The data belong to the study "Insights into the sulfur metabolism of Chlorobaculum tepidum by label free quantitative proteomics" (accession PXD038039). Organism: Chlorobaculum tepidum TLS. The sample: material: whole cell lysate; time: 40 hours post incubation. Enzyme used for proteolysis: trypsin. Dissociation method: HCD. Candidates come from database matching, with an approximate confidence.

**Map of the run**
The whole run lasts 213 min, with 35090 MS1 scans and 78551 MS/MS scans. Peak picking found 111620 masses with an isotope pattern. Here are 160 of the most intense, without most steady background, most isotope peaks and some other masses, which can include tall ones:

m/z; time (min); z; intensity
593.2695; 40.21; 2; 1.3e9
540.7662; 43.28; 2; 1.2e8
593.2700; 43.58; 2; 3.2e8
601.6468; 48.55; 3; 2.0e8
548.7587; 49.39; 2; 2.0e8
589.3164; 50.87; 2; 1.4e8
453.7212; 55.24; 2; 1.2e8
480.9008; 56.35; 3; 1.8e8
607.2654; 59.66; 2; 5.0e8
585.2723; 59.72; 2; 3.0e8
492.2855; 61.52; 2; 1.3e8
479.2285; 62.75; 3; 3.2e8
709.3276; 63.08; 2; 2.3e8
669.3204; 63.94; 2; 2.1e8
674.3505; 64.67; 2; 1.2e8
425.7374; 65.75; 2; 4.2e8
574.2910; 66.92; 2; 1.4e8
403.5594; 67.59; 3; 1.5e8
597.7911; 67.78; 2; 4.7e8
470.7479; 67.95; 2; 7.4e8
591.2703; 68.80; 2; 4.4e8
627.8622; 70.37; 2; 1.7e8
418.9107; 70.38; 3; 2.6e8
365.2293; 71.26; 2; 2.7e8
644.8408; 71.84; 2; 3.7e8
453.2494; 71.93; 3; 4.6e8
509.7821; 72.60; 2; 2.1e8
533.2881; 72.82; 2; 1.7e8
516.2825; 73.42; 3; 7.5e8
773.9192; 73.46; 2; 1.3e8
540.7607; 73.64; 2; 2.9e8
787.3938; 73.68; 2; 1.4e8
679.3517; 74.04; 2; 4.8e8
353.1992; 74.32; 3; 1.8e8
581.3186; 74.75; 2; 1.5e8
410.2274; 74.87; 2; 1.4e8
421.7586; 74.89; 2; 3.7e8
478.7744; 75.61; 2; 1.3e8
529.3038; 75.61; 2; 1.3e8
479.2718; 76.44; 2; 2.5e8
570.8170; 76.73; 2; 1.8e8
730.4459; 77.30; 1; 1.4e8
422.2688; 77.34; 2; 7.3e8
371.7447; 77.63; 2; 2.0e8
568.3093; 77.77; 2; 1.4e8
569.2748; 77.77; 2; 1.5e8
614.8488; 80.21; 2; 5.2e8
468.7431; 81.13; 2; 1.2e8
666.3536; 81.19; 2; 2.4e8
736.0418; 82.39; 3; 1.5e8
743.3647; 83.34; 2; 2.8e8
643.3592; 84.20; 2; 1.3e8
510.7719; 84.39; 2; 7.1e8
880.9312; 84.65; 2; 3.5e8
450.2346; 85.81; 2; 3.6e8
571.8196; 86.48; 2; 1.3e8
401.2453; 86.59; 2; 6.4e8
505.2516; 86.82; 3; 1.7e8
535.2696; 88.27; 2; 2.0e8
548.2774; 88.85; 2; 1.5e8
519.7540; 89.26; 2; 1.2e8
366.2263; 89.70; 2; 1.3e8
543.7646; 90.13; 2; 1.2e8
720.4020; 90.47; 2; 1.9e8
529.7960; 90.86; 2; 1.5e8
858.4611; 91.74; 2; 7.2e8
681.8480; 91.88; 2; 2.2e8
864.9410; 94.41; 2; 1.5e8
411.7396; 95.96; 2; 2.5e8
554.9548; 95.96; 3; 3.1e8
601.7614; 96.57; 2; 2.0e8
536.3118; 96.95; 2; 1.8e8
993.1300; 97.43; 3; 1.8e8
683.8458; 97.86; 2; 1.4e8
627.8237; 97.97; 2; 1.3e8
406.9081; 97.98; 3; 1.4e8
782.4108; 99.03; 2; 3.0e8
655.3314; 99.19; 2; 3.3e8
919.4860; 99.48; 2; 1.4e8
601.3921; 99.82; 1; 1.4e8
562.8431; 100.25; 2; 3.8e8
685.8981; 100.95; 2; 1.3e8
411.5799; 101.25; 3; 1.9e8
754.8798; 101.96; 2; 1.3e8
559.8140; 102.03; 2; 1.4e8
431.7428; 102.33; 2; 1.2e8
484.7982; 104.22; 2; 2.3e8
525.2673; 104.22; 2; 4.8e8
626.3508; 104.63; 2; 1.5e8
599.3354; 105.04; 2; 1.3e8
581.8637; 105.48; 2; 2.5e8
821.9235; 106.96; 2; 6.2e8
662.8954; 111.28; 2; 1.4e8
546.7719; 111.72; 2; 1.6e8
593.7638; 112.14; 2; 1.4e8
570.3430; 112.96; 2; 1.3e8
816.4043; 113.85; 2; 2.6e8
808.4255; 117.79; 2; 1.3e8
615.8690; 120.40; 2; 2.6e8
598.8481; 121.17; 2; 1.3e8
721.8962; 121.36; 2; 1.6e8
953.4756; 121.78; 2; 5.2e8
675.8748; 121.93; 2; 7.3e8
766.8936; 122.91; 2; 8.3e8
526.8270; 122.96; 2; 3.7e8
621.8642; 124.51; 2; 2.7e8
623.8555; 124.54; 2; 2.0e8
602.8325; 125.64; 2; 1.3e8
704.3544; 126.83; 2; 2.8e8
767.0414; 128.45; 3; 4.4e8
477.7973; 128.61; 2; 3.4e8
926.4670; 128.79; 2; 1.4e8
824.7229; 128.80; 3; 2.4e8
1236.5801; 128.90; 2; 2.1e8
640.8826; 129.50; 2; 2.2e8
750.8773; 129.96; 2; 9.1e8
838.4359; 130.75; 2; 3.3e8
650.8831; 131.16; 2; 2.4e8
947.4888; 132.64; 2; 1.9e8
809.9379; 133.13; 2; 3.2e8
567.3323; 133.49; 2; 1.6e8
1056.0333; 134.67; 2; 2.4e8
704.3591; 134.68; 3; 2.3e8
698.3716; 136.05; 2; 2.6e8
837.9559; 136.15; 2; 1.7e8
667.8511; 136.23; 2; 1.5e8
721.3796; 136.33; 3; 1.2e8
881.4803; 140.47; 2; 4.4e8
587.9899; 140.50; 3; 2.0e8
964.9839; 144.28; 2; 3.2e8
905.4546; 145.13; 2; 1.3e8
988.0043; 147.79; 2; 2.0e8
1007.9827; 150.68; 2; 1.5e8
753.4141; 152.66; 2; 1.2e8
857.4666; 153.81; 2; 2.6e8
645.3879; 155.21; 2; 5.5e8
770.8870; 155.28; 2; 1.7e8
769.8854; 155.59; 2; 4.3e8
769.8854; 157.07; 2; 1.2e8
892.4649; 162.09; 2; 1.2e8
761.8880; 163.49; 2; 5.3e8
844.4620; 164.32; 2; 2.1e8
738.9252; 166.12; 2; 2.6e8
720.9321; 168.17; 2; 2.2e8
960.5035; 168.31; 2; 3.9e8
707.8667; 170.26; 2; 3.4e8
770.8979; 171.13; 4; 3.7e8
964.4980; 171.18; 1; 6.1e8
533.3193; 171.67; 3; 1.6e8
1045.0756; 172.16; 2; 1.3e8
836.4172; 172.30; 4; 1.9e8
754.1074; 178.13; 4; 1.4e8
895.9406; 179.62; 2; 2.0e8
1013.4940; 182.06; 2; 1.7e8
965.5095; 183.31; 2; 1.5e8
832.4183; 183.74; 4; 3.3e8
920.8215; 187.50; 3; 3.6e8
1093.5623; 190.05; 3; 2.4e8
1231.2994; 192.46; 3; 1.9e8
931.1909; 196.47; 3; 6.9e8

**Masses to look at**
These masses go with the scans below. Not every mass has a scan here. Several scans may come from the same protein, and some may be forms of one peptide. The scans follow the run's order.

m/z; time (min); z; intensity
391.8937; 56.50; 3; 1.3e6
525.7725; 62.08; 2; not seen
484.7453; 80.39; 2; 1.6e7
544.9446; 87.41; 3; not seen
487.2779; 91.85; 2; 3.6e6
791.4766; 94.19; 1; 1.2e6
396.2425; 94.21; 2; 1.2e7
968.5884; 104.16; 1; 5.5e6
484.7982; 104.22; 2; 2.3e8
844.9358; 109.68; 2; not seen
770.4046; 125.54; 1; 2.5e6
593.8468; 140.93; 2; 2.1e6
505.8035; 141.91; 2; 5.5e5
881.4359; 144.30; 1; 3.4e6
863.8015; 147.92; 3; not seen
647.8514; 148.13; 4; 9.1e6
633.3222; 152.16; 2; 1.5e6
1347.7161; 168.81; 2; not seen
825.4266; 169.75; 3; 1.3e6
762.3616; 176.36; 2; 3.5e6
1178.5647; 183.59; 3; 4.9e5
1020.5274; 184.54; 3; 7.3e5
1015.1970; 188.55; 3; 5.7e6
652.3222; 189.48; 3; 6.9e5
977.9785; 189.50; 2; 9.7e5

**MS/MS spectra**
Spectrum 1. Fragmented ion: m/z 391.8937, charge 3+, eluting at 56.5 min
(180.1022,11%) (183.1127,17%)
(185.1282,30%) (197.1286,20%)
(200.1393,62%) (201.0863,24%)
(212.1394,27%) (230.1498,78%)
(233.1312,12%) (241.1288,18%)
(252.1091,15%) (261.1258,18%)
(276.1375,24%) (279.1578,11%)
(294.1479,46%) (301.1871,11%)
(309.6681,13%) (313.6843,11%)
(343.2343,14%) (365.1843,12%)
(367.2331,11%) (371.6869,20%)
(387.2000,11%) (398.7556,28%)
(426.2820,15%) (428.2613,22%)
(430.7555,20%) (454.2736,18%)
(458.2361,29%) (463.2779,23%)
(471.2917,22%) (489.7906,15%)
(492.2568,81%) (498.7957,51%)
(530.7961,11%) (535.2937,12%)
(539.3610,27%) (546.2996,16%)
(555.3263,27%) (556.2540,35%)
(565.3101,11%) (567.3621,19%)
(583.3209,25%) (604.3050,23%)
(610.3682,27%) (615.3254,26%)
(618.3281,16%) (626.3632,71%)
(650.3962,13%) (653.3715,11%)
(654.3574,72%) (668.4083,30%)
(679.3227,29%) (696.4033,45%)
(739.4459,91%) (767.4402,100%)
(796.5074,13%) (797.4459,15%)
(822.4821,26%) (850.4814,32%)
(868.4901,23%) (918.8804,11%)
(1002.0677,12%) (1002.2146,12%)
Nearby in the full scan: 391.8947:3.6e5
Fragment matches: y2 +M(+15.99)K 294.1479, y7 2+ 430.7555, y9 2+ +AE 530.7961, b2 +IA 185.1282, b7 767.4402, y2-CH4SO 230.1498, y2-H2O 276.1375, y3-CH4SO 343.2343, y7-CH4SO 796.5074, y7-CH4SO 2+ 398.7556, y9-CH4SO 2+ 498.7957, a7 739.4459
Candidate: IAETRPVLM(+15.99)K (prob. 90%)
Source protein: Regulator of microtubule dynamics protein 1 (CT1189, Q8KD65)

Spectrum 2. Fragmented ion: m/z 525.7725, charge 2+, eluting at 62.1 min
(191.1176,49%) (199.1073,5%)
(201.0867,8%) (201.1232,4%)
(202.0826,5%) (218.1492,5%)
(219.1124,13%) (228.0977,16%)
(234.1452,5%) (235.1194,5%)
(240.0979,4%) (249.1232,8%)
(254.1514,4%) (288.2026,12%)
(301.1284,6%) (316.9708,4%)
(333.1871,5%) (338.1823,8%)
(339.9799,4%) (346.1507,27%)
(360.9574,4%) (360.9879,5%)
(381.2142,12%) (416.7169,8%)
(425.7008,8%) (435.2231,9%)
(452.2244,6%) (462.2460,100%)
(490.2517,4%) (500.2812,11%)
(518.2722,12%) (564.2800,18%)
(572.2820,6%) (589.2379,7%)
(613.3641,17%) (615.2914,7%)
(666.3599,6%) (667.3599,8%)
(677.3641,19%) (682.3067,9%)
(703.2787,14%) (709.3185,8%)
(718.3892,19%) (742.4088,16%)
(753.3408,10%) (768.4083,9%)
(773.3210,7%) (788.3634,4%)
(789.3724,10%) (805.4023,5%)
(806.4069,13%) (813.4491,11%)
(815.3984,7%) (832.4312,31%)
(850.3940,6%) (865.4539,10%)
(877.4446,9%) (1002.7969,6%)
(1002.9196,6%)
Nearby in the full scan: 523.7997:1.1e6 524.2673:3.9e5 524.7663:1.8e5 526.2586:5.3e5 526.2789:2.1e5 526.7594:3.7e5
Fragment matches: y2 +AK 218.1492, y3 +Y 381.2142, y4 +H 518.2722, y6 +SL 718.3892, y7 +N 832.4312, y7 2+ 416.7169, y8 2+ +F 490.2517, b2 +AF 219.1124, y2-NH3 201.1232, a2 191.1176, internal-SLH 338.1823, internal-NSLH 452.2244
Candidate: AFNSLHYAK (prob. 99%)
Source protein: Regulator of microtubule dynamics protein 1 (CT1189, Q8KD65)
Likely interfering peptide: SSAEIEM(+15.99)LR, 2+, precursor 526.26. Ions: y2 288.2026, y4 564.2800, y5 677.3641, y6 806.4069, y7 877.4446

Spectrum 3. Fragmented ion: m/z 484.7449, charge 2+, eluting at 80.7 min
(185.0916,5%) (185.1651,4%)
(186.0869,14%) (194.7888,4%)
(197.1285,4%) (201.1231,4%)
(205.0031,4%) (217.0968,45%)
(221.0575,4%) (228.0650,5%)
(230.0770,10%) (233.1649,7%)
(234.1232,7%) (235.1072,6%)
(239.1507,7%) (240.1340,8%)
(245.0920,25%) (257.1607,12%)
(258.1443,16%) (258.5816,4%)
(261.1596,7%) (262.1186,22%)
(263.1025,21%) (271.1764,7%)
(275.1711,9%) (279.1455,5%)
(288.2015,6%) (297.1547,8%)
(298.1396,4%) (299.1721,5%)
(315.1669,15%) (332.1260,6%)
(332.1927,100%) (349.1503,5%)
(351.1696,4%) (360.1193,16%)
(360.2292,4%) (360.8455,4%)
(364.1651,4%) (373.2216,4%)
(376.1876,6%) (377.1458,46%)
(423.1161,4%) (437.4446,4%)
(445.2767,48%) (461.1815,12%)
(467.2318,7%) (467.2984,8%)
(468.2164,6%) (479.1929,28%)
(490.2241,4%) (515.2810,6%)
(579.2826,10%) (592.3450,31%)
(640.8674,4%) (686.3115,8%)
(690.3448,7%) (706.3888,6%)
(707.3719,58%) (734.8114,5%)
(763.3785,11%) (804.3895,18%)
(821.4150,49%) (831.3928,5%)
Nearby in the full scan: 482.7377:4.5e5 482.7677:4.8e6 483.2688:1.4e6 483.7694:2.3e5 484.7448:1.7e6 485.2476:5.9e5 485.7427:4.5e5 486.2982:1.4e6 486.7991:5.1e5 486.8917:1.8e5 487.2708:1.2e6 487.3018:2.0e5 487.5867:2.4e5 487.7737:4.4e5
Fragment matches: y2 +QK 275.1711, y3 +G 332.1927, y4 +I 445.2767, y5 +F 592.3450, y6 +D 707.3719, y7 +N 821.4150, b2 +FN 262.1186, b3 +D 377.1458, y2-H2O 257.1607, y2-NH3 258.1443, y3-NH3 315.1669, y6-NH3 690.3448, y7-NH3 804.3895, b2-NH3 245.0920, b3-NH3 360.1193, a2 234.1232, a3 349.1503, internal-GQ 186.0869, internal-ND 230.0770, internal-FI-CO 233.1649, internal-DF-CO 235.1072, internal-FI 261.1596, internal-DF 263.1025, internal-IGQ 299.1721, internal-DFI 376.1876
Candidate: FNDFIGQK (prob. 99%)
Source protein: 6,7-dimethyl-8-ribityllumazine synthase (ribH, Q8KAW4)

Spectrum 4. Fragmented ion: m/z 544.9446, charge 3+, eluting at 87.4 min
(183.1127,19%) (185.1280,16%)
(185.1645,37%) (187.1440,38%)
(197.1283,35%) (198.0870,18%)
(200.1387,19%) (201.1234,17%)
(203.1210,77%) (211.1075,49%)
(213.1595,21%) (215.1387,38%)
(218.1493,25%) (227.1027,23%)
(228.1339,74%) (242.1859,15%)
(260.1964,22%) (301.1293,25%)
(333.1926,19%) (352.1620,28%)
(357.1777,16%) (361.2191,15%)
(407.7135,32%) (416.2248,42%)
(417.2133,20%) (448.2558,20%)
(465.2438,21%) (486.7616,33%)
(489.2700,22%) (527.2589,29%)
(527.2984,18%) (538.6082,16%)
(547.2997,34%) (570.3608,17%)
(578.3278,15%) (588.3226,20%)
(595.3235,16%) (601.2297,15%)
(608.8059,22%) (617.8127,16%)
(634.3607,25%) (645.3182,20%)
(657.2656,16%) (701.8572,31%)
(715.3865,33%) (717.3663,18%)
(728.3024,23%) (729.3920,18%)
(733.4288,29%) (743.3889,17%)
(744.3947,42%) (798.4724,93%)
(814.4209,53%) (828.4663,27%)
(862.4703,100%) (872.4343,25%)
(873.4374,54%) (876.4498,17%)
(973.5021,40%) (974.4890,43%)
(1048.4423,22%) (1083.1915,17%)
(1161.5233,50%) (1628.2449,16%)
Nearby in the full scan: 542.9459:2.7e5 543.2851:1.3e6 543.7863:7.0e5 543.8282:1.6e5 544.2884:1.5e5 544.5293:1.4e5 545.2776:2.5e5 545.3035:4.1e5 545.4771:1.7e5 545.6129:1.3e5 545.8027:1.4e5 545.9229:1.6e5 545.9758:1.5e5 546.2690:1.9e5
Fragment matches: y2 +AK 218.1493, y5 +AEA 489.2700, y10 1048.4423, y11 +L 1161.5233, y12 2+ +K 645.3182, y13 2+ +L 701.8572, y2-H2O 200.1387, y2-NH3 201.1234, b4-NH3 2+ 228.1339, a2 203.1210
Candidate: MVLKLEGEDEAEAAK (prob. 90%)
Source protein: Phosphocarrier protein HPr (ptsH, Q8KAF1)
Likely interfering peptide: VQEVNM(+15.99)LLK, 2+, precursor 545.30. Ions: y2 260.1964, b3 357.1777, y5 634.3607, y6 733.4288, y7 862.4703

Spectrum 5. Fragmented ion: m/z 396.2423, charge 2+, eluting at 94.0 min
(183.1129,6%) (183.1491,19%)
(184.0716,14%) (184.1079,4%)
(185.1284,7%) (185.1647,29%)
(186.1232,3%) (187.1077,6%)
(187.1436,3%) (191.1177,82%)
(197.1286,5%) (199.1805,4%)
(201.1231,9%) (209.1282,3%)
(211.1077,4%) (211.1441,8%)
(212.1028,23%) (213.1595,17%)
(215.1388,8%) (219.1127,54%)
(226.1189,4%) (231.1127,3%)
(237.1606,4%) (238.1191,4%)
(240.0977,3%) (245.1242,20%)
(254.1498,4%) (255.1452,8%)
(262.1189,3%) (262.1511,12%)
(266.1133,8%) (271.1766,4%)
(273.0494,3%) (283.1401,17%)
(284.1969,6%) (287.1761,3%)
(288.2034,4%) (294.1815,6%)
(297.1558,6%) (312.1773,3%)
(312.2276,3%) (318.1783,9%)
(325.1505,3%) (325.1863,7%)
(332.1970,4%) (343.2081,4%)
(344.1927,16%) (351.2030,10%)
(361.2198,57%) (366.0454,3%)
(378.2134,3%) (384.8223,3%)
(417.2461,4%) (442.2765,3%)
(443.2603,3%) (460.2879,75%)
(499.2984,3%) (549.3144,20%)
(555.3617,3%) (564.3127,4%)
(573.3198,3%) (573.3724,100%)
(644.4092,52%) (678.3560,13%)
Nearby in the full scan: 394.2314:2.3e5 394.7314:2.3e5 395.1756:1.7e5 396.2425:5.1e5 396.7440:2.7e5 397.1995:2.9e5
Fragment matches: y2 +SR 262.1511, y3 +V 361.2198, y4 +V 460.2879, y5 +L 573.3724, y6 +A 644.4092, b2 +FA 219.1127, b3 +L 332.1970, y2-NH3 245.1242, y3-H2O 343.2081, y3-NH3 344.1927, y4-H2O 442.2765, y4-NH3 443.2603, y5-H2O 555.3617, a2 191.1177, internal-AL 185.1284, internal-LV-CO 185.1647, internal-VS 187.1077, internal-LV 213.1595, internal-ALV 284.1969, internal-LVV 312.2276
Candidate: FALVVSR (prob. 99%)
Source protein: 6,7-dimethyl-8-ribityllumazine synthase (ribH, Q8KAW4)

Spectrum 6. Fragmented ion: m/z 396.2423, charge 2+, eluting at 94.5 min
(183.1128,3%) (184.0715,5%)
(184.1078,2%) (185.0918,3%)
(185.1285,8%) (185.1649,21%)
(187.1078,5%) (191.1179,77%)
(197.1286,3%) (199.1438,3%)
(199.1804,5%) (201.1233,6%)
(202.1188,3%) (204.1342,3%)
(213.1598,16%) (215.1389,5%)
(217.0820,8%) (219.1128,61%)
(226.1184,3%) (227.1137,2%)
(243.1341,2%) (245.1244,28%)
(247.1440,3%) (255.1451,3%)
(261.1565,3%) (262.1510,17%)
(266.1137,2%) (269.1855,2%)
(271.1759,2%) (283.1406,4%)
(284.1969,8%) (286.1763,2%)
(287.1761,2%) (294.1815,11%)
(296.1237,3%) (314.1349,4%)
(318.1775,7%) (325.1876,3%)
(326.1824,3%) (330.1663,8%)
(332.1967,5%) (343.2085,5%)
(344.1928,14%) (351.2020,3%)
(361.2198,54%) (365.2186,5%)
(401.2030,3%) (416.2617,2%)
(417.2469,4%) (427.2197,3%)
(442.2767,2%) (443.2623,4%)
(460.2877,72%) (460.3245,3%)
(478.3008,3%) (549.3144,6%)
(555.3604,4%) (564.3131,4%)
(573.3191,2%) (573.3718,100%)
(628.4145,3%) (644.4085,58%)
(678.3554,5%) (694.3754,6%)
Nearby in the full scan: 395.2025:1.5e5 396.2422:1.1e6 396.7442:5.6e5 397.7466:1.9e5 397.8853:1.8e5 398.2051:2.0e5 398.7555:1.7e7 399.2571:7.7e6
The same precursor as scan 5. The peaks in common include that scan's b2, b3, y2, y3, y4, y5 and y6.
Fragment matches: y2 +SR 262.1510, y3 +V 361.2198, y4 +V 460.2877, y5 +L 573.3718, y6 +A 644.4085, b2 +FA 219.1128, b3 +L 332.1967, y2-NH3 245.1244, y3-H2O 343.2085, y3-NH3 344.1928, y4-H2O 442.2767, y4-NH3 443.2623, y5-H2O 555.3604, a2 191.1179, internal-AL 185.1285, internal-LV-CO 185.1649, internal-VS 187.1078, internal-VV 199.1438, internal-LV 213.1598, internal-ALV 284.1969, internal-VVS 286.1763
Candidate: FALVVSR (prob. 99%)
Source protein: 6,7-dimethyl-8-ribityllumazine synthase (ribH, Q8KAW4)

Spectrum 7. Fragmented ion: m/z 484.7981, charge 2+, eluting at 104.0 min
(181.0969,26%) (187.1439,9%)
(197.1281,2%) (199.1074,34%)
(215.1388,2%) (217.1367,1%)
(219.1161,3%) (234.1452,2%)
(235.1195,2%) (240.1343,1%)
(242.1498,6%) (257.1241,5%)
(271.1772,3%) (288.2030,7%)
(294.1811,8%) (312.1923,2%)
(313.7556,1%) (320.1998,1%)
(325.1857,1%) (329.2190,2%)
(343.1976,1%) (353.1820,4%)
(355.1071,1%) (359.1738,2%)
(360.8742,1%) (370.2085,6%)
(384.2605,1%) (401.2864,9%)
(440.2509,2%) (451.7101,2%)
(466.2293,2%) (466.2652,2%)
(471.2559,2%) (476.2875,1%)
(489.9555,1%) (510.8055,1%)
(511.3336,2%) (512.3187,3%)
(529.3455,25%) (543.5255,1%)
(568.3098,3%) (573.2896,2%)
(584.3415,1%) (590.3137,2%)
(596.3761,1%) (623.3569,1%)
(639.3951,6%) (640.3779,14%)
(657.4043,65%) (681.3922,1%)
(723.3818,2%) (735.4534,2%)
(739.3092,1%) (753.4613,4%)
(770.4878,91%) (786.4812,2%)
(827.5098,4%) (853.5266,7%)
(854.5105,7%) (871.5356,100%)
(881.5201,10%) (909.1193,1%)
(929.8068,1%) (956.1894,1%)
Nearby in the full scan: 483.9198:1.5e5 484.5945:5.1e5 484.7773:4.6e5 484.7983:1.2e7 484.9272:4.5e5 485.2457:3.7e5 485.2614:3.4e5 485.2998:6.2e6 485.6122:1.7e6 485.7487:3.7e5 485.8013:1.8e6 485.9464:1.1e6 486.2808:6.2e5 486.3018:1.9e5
Fragment matches: y2 +IR 288.2030, y3 +L 401.2864, y4 +Q 529.3455, y5 +Q 657.4043, y6 +I 770.4878, y7 +T 871.5356, b2 +PT 199.1074, b3 +I 312.1923, b4 +Q 440.2509, b5 +Q 568.3098, b6 +L 681.3922, y2-NH3 271.1772, y3-NH3 384.2605, y4-H2O 511.3336, y4-NH3 512.3187, y5-NH3 640.3779, y6-NH3 753.4613, y7-H2O 853.5266, y7-NH3 854.5105, b2-H2O 181.0969, b3-H2O 294.1811, prec-NH3 2+ 476.2875, internal-TI-CO 187.1439, internal-TI-H2O 197.1281, internal-TI 215.1388, internal-IQ 242.1498, internal-QQ 257.1241, internal-TIQ-H2O 325.1857, internal-TIQ 343.1976, internal-IQQ 370.2085, internal-TIQQ 471.2559
Candidate: PTIQQLIR (prob. 99%)
Source protein: Small ribosomal subunit protein uS12 (rpsL, Q8KAG8)

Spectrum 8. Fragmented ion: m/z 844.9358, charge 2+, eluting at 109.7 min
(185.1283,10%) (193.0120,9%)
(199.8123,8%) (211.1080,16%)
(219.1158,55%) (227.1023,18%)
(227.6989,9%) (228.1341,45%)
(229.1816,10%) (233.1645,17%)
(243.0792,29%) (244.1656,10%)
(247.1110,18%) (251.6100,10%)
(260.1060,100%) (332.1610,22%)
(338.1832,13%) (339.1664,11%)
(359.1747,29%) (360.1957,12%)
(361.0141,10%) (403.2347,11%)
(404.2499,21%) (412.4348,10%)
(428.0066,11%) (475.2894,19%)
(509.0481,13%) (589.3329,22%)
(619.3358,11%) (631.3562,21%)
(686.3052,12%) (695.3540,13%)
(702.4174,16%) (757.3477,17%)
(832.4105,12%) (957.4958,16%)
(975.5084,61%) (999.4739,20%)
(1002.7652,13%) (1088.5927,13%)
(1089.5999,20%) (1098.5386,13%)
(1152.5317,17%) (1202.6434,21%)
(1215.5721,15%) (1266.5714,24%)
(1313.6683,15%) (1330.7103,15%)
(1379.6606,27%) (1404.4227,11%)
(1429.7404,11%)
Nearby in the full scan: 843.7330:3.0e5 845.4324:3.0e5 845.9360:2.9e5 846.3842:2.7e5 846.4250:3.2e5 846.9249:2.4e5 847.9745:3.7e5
Fragment matches: y4 404.2499, y5 +A 475.2894, y6 +N 589.3329, y7 +L 702.4174, y10 +EGS 975.5084, y11 +I 1088.5927, y12 +N 1202.6434, y13 +Q 1330.7103, y14 +V 1429.7404, b2 +MQ 260.1060, b3 +V 359.1747, y10-H2O 957.4958, y13-NH3 1313.6683, b2-NH3 243.0792
Candidate: MQVQNIEGSLNASGLK (prob. 99%)
Source protein: 6,7-dimethyl-8-ribityllumazine synthase (ribH, Q8KAW4)

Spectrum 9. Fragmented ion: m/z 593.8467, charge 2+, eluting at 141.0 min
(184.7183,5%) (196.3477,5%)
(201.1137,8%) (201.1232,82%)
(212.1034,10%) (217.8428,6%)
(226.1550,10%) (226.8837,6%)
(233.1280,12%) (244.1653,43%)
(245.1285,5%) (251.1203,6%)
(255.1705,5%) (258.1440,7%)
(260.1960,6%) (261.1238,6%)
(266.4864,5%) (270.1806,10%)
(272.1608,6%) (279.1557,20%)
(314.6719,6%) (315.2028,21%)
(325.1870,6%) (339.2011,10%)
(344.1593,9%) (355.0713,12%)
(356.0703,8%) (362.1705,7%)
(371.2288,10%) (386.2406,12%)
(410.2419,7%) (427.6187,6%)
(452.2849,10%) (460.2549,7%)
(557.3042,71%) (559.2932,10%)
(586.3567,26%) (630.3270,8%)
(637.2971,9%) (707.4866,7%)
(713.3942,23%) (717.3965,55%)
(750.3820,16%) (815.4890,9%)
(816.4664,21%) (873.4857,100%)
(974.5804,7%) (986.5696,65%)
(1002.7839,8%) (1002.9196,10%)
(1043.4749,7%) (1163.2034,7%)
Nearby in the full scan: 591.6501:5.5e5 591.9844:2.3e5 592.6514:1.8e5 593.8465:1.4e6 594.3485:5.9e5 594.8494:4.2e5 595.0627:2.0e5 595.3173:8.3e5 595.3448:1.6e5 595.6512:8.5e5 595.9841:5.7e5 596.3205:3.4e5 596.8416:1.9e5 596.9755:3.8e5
Fragment matches: y2 +PK 244.1653, y3 +A 315.2028, y4 +A 386.2406, y6 +SL 586.3567, y7 +M 717.3965, y8 +V 816.4664, y9 +G 873.4857, y10 +I 986.5696, b2 +SI 201.1232, b4 +IG 371.2288, y2-H2O 226.1550, b5-H2O 452.2849, internal-IGV 270.1806, internal-SLA 272.1608
Candidate: SIIGVMSLAAPK (prob. 99%)
Source protein: Phosphocarrier protein HPr (ptsH, Q8KAF1)

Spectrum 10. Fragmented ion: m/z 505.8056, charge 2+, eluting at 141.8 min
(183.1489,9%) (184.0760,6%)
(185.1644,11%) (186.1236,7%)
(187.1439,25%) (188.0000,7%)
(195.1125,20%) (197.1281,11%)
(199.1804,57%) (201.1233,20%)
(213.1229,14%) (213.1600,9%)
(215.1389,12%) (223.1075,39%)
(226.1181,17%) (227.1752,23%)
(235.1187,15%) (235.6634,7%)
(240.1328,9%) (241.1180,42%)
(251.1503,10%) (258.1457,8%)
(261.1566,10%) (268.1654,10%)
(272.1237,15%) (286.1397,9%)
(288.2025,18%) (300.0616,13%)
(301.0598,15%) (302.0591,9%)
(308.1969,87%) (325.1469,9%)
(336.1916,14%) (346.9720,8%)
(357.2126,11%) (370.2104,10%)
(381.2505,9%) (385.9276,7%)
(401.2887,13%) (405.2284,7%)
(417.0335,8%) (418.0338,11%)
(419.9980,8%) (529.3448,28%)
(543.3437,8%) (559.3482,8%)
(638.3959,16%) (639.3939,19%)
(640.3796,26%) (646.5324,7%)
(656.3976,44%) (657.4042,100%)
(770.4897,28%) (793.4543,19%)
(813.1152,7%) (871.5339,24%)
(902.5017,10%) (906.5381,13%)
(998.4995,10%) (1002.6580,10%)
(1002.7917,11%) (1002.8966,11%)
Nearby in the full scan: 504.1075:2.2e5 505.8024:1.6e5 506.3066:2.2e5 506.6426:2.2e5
Compared with scan 7, this peptide measures about 42.02 Da heavier. Recurring here: that scan's y2, y3, y4, y5, y6 and y7. Moved by the same mass: that scan's b2 to 241.1180.
Fragment matches: y2 +IR 288.2025, y3 +L 401.2887, y4 +Q 529.3448, y5 +Q 657.4042, y6 +I 770.4897, y7 +T 871.5339, b2 +(+42.01)-PT 241.1180, y5-NH3 640.3796, b2-H2O 223.1075, b3-H2O 336.1916, a2 213.1229, internal-IQQ 370.2104
Candidate: (+42.01)-PTIQQLIR (prob. 99%)
Source protein: Small ribosomal subunit protein uS12 (rpsL, Q8KAG8)
Likely interfering peptide: LLVDGIIHPVAIEK, 3+, precursor 506.31. Ions: b2 227.1752, y5 559.3482, y6 656.3976, y7 793.4543, y8 906.5381

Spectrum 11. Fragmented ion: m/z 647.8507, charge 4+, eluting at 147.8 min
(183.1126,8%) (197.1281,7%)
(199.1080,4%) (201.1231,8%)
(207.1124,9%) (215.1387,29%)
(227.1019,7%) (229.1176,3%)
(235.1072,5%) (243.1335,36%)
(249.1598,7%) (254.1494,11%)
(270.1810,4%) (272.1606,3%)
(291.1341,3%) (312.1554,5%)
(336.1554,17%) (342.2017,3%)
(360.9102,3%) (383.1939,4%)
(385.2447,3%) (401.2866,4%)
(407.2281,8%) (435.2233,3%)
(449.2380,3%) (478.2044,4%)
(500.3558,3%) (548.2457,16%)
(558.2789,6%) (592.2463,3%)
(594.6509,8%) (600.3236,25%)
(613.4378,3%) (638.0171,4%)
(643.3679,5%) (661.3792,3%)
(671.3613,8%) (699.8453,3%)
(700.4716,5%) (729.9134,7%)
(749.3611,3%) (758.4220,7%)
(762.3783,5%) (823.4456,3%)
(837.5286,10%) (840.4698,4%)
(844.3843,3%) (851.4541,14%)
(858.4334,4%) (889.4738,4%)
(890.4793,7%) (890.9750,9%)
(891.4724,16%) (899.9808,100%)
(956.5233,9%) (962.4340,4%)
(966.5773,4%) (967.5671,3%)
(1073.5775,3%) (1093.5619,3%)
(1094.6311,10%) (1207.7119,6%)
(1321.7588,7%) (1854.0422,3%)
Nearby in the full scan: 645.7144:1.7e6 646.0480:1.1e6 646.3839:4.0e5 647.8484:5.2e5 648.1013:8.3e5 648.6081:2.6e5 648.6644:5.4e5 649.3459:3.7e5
Fragment matches: y3 +LIR 401.2866, y4 +V 500.3558, y5 +I 613.4378, y6 +S 700.4716, y7 +H 837.5286, y8 +E 966.5773, y9 +Q 1094.6311, y10 +L 1207.7119, y11 +N 1321.7588, y11 2+ 661.3792, y12 2+ +H 729.9134, y13 2+ +G 758.4220, y15 2+ +GE 851.4541, y16 2+ +P 899.9808, y16 3+ 600.3236, y17 2+ +I 956.5233, y17 3+ 638.0171, y19 2+ +AY 1073.5775, b2 +IE 243.1335, b3 +V 342.2017, y16-H2O 2+ 890.9750, y16-NH3 2+ 891.4724, a2 215.1387, internal-VT-H2O 183.1126, internal-VT 201.1231, internal-AY-CO 207.1124, internal-EV 229.1176, internal-AY 235.1072, internal-VTA-H2O 254.1494, internal-VTA 272.1606, internal-TAY 336.1554, internal-VTAY 435.2233, internal-TAYI 449.2380, internal-PGEGH 478.2044, internal-PGEGHN 592.2463
Candidate: IEVTAYIPGEGHNLQEHSIVLIR (prob. 99%)
Source protein: Small ribosomal subunit protein uS12 (rpsL, Q8KAG8)

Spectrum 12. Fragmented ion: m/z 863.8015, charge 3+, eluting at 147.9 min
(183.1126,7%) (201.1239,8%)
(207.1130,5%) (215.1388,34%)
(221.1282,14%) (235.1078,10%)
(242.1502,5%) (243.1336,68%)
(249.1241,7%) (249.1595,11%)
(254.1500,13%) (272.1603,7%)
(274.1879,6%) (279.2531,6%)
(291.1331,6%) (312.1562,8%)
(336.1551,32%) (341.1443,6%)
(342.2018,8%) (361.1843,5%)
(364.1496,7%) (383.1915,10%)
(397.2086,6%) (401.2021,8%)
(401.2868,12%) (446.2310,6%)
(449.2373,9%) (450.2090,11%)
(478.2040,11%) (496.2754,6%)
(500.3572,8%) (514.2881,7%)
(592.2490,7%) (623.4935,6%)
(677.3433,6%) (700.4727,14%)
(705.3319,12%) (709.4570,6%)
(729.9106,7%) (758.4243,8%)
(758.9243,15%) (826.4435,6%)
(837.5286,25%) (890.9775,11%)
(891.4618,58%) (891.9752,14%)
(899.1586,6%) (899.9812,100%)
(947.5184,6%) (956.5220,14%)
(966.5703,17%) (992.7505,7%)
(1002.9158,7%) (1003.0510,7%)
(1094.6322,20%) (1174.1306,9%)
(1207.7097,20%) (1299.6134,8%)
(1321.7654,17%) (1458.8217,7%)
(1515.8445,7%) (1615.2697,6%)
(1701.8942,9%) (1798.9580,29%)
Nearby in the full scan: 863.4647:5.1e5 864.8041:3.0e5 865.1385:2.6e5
Fragment matches: y3 +LIR 401.2868, y4 +V 500.3572, y6 +SI 700.4727, y7 +H 837.5286, y8 +E 966.5703, y9 +Q 1094.6322, y10 +L 1207.7097, y11 +N 1321.7654, y12 +H 1458.8217, y12 2+ 729.9106, y13 +G 1515.8445, y13 2+ 758.4243, y15 +GE 1701.8942, y16 +P 1798.9580, y16 2+ 899.9812, y17 2+ +I 956.5220, b2 +IE 243.1336, b3 +V 342.2018, b5 +TA 514.2881, b6 +Y 677.3433, y16-H2O 2+ 890.9775, y16-NH3 2+ 891.4618, y17-H2O 2+ 947.5184, b5-H2O 496.2754, a2 215.1388, internal-VT-H2O 183.1126, internal-VT 201.1239, internal-AY-CO 207.1130, internal-AY 235.1078, internal-LQ 242.1502, internal-VTA-H2O 254.1500, internal-VTA 272.1603, internal-TAY 336.1551, internal-PGEG 341.1443, internal-IPGE 397.2086, internal-EVTA 401.2021, internal-TAYI 449.2373, internal-PGEGH 478.2040, internal-PGEGHN 592.2490, y13 2+ iso1 758.9243
Candidate: IEVTAYIPGEGHNLQEHSIVLIR as its M+1 isotope (prob. 99%)
Source protein: Small ribosomal subunit protein uS12 (rpsL, Q8KAG8)

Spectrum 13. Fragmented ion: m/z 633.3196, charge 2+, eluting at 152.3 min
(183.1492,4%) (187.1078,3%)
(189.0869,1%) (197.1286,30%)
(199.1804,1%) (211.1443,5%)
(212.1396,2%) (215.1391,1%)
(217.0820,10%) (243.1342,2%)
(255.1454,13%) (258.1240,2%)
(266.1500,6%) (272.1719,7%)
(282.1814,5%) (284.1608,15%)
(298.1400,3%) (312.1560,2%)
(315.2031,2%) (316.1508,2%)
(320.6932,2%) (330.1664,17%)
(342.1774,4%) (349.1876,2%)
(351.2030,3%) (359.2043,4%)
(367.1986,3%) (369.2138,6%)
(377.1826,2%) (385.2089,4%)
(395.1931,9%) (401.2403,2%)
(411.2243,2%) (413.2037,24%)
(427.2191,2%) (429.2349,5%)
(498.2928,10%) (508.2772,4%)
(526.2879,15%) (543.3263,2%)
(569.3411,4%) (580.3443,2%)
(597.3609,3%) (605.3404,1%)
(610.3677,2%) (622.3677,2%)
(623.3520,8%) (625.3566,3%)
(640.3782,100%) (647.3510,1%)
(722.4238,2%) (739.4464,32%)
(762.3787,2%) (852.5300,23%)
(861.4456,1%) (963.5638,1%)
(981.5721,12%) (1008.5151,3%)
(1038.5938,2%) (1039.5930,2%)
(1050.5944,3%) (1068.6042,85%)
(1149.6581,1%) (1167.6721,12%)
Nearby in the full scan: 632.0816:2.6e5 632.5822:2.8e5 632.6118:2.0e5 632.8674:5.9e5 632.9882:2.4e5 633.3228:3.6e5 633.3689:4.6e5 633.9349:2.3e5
Fragment matches: y5 647.3510, y6 +D 762.3787, y7 +V 861.4456, y8 +F 1008.5151, b2 +AW 258.1240
Candidate: AWFVDFEPVR (prob. 80%); else AWFVDFEVPR (prob. 10%)
Two adjacent residues could be the other way round.
Source protein: Type I restriction system specificity protein (hsdS-1, Q8KEK9), if the peptide is right

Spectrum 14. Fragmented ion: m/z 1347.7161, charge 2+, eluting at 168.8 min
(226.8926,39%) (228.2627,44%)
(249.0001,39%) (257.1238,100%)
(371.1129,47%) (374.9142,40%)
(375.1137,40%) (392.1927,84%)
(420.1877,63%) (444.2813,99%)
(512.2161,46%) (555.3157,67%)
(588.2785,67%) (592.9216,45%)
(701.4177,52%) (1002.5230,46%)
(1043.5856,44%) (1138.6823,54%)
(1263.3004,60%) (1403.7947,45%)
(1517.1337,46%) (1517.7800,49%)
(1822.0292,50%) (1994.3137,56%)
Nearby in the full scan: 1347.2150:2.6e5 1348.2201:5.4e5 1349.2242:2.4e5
Fragment matches: none made
Candidate: no peptide assigned

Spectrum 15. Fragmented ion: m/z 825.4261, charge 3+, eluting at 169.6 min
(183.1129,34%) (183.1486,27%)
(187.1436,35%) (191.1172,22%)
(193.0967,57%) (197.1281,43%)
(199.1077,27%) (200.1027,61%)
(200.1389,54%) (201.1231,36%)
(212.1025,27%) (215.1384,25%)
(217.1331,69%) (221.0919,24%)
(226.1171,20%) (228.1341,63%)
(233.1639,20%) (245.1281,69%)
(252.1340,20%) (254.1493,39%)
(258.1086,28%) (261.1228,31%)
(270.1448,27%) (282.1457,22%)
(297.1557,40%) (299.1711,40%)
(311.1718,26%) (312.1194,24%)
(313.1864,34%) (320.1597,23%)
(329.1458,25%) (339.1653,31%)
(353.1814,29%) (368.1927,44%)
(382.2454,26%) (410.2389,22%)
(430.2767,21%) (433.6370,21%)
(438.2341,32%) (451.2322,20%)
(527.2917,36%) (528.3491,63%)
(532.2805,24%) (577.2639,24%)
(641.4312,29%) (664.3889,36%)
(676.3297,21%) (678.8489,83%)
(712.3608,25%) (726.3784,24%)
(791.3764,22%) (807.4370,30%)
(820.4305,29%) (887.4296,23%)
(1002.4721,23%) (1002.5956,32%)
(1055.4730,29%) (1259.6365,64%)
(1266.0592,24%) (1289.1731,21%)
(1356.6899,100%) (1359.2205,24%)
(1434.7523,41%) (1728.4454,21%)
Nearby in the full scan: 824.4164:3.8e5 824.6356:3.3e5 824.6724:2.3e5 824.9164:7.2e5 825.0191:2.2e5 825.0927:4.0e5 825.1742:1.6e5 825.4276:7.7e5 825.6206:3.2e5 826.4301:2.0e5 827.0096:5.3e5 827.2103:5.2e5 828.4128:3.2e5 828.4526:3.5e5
Fragment matches: y3 +FER 451.2322, y3 2+ 226.1171, y6 +LQQ 820.4305, y10 1259.6365, y11 +P 1356.6899, y11 2+ 678.8489, b5 577.2639, b6 +V 676.3297, y12-H2O 2+ 726.3784, b2-H2O 212.1025, b8-H2O 887.4296
Candidate: QTFEAVQTVLPPENVLQQFER as its M+1 isotope (prob. 75%); else other (prob. 25%)
Source protein: Type I restriction system specificity protein (hsdS-1, Q8KEK9), if the peptide is right

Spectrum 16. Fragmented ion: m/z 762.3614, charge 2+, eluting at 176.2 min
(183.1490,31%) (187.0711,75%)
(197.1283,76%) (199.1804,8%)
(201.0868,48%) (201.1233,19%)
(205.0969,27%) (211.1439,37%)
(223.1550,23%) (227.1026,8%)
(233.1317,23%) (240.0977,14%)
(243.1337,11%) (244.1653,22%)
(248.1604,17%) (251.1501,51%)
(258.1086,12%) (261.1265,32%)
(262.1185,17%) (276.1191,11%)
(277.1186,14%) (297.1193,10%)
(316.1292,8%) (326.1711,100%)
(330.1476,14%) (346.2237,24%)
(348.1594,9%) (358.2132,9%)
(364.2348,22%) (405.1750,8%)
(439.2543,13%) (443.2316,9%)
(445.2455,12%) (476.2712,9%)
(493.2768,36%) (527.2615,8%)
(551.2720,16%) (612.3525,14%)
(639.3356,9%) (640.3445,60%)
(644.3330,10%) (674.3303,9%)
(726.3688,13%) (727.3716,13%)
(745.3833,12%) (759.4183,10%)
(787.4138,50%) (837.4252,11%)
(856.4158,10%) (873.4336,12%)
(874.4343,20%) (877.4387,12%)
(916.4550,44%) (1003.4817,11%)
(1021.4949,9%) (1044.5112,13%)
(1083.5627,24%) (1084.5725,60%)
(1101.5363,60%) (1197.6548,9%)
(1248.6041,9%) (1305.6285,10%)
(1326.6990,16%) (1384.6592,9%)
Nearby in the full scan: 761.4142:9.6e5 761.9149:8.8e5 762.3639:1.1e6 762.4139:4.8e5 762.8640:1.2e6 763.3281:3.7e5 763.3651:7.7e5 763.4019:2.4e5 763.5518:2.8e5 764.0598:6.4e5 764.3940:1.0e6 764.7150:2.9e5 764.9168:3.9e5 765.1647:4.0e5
Fragment matches: y3 +GEA 276.1191, b2 +HL 251.1501, b3 +I 364.2348, b4 +E 493.2768, b5 +F 640.3445, b6 +F 787.4138, b7 +E 916.4550, b8 +Q 1044.5112, b9 +G 1101.5363, b9 2+ 551.2720, b10 +F 1248.6041, b11 +G 1305.6285, y2-H2O 201.0868, y3-H2O 258.1086, y4-H2O 405.1750, b3-H2O 346.2237, a2 223.1550, a5 612.3525, a6 759.4183, internal-GFG 262.1185
Candidate: HLIEFFEQGFGEA (prob. 99%)
Source protein: Phosphocarrier protein HPr (ptsH, Q8KAF1)

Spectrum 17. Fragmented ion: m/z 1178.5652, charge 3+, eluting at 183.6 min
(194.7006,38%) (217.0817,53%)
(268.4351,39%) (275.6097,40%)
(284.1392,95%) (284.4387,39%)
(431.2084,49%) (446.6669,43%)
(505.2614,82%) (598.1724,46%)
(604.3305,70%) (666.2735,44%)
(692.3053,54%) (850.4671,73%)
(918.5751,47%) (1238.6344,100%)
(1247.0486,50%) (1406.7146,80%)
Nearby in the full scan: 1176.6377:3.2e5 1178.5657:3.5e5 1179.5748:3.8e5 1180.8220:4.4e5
Fragment matches: y4 505.2614, y5 +V 604.3305, y7 +FV 850.4671, y11 1238.6344, y13 +PA 1406.7146, internal-PWF 431.2084
Candidate: TSVSEYWGGDIPWFSVVDTPASSDVFVVQTEK as its M+1 isotope (prob. 60%); else other (prob. 40%)
Source protein: Type I restriction system specificity protein (hsdS-1, Q8KEK9), if the peptide is right

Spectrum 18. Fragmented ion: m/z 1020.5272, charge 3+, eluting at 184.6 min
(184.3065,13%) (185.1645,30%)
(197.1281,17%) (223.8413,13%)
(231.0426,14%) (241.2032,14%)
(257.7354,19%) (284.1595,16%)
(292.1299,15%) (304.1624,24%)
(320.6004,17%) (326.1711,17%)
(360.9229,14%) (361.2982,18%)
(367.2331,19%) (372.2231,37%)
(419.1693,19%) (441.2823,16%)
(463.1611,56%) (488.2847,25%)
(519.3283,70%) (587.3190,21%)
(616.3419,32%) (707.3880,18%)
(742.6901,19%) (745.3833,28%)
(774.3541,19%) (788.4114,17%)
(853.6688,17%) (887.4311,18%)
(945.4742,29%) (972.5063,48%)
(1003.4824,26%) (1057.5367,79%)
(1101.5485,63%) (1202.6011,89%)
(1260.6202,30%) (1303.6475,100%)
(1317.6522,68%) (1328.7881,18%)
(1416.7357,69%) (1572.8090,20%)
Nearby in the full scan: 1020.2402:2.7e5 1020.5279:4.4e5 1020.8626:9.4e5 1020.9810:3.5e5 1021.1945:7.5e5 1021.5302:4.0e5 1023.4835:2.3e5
Fragment matches: y2 +ER 304.1624, y4 +AI 488.2847, y5 +Q 616.3419, y6 +E 745.3833, y8 +NL 972.5063, y9 +E 1101.5485, y10 +T 1202.6011, y11 +T 1303.6475, y12 +L 1416.7357, y14 +GV 1572.8090, b11 1057.5367, internal-PV 197.1281, internal-PVS 284.1595, internal-SFG 292.1299, internal-PVSFGV 587.3190
Candidate: GIAQVGM(+15.99)EAAIPVSFGVLTTENLEQAIER (prob. 90%)
Source protein: 6,7-dimethyl-8-ribityllumazine synthase (ribH, Q8KAW4)

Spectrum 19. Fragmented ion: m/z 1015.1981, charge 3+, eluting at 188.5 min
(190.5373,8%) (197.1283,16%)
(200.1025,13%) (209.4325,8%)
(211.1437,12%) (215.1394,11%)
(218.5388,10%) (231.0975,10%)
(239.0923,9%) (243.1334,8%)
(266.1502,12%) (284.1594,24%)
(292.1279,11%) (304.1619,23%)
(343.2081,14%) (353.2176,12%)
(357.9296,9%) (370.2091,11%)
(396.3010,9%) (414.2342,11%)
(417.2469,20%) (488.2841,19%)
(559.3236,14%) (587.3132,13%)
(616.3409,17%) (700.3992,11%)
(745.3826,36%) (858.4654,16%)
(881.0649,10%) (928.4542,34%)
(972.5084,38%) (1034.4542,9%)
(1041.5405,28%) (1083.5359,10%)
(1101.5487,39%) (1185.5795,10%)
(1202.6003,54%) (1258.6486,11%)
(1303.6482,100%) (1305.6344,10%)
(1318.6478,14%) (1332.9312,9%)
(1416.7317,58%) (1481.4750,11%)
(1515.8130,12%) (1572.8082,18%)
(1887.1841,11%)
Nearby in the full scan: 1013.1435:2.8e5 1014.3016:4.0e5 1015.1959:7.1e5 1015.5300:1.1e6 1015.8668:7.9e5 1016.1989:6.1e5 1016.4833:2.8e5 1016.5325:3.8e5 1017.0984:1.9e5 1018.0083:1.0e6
Relative to scan 18, this peptide measures about 15.99 Da lighter. Recurring here: that scan's y5, y6, y8, y9, y10, y11, y12 and y14. Moved by the same mass: scan 18's b11 to 1041.5405.
Fragment matches: y2 +ER 304.1619, y3 +I 417.2469, y4 +A 488.2841, y5 +Q 616.3409, y6 +E 745.3826, y7 +L 858.4654, y8 +N 972.5084, y9 +E 1101.5487, y10 +T 1202.6003, y11 +T 1303.6482, y12 +L 1416.7317, y13 +V 1515.8130, y14 +G 1572.8082, b4 370.2091, b10 928.4542, b11 +I 1041.5405, y9-H2O 1083.5359, y10-NH3 1185.5795, internal-PV 197.1283, internal-AQ 200.1025, internal-IP 211.1437, internal-LT 215.1394, internal-TE 231.0975, internal-LE 243.1334, internal-PVS-H2O 266.1502, internal-PVS 284.1594, internal-SFG 292.1279, internal-AAIP 353.2176
Candidate: GIAQVGMEAAIPVSFGVLTTENLEQAIER (prob. 99%)
Source protein: 6,7-dimethyl-8-ribityllumazine synthase (ribH, Q8KAW4)

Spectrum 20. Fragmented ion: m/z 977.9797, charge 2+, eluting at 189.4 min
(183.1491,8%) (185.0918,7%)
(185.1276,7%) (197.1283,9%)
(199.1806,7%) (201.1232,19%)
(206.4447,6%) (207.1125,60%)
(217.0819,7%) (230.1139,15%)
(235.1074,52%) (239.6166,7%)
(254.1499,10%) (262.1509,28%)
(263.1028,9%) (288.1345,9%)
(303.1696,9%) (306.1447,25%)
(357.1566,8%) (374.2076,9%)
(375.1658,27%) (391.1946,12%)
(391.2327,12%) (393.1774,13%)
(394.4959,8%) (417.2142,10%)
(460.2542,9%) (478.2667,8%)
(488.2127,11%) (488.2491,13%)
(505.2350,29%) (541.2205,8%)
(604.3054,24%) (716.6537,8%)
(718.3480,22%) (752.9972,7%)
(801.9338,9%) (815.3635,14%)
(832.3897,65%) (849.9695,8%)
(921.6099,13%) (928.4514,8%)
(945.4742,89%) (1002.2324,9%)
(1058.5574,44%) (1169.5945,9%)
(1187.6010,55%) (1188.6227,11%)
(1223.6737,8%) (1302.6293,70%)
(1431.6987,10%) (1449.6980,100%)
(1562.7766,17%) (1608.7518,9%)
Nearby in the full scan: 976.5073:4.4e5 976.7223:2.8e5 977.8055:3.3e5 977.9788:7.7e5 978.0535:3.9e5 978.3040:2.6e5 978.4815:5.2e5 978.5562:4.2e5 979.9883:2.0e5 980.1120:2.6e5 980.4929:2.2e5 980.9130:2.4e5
Fragment matches: y2 +SR 262.1509, y3 +E 391.1946, y4 +N 505.2350, y5 +V 604.3054, y6 +N 718.3480, y7 +N 832.3897, y8 +L 945.4742, y9 +I 1058.5574, y10 +E 1187.6010, y11 +D 1302.6293, y12 +F 1449.6980, y13 +L 1562.7766, b2 +SF 235.1074, b3 +A 306.1447, b4 +S 393.1774, y4-NH3 488.2127, y7-NH3 815.3635, y8-NH3 928.4514, y10-H2O 1169.5945, b3-H2O 288.1345, b4-H2O 375.1658, b5-H2O 488.2491, a2 207.1125, internal-SL 201.1232, internal-ES 217.0819, internal-FD 263.1028
Candidate: SFASLFDEILNNVNESR (prob. 99%)
Source protein: Type I restriction system specificity protein (hsdS-1, Q8KEK9)

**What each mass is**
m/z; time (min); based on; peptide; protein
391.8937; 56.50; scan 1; IAETRPVLM(+15.99)K; Regulator of microtubule dynamics protein 1 (Q8KD65)
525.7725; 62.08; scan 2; AFNSLHYAK; Regulator of microtubule dynamics protein 1 (Q8KD65)
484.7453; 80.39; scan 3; FNDFIGQK; ribH
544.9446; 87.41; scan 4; MVLKLEGEDEAEAAK; ptsH
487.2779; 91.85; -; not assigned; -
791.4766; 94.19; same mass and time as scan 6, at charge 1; FALVVSR; ribH
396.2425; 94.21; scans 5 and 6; FALVVSR; ribH
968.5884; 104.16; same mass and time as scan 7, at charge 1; PTIQQLIR; rpsL
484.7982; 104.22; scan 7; PTIQQLIR; rpsL
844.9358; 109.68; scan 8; MQVQNIEGSLNASGLK; ribH
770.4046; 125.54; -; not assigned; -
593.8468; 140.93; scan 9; SIIGVMSLAAPK; ptsH
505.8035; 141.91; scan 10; (+42.01)-PTIQQLIR; rpsL
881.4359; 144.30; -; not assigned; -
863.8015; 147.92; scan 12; IEVTAYIPGEGHNLQEHSIVLIR as its M+1 isotope; rpsL
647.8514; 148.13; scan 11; IEVTAYIPGEGHNLQEHSIVLIR; rpsL
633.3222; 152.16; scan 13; AWFVDFEPVR (uncertain); hsdS-1, if the peptide is right
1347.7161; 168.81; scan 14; not assigned; -
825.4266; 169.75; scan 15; QTFEAVQTVLPPENVLQQFER as its M+1 isotope (uncertain); hsdS-1, if the peptide is right
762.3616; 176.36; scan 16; HLIEFFEQGFGEA; ptsH
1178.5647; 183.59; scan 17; TSVSEYWGGDIPWFSVVDTPASSDVFVVQTEK as its M+1 isotope (uncertain); hsdS-1, if the peptide is right
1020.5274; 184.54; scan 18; GIAQVGM(+15.99)EAAIPVSFGVLTTENLEQAIER; ribH
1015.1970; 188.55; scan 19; GIAQVGMEAAIPVSFGVLTTENLEQAIER; ribH
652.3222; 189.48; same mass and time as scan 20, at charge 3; SFASLFDEILNNVNESR; hsdS-1
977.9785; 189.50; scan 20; SFASLFDEILNNVNESR; hsdS-1

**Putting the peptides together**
- Scans 1 and 2: 2 peptides of Regulator of microtubule dynamics protein 1 (CT1189, Q8KD65). These scans cover residues 56-64 and 250-259 of its 282 residues.
- Scans 3, 5, 6, 8, 18 and 19: 4 peptides of 6,7-dimethyl-8-ribityllumazine synthase (ribH, Q8KAW4). These scans cover residues 1-31 and 101-129 of its 155 residues.
- Scans 4, 9 and 16: 3 peptides of Phosphocarrier protein HPr (ptsH, Q8KAF1). These scans cover residues 46-57 and 61-88 of its 88 residues.
- Scans 7, 10, 11 and 12: 2 peptides of Small ribosomal subunit protein uS12 (rpsL, Q8KAG8). These scans cover residues 2-9 and 61-83 of its 132 residues.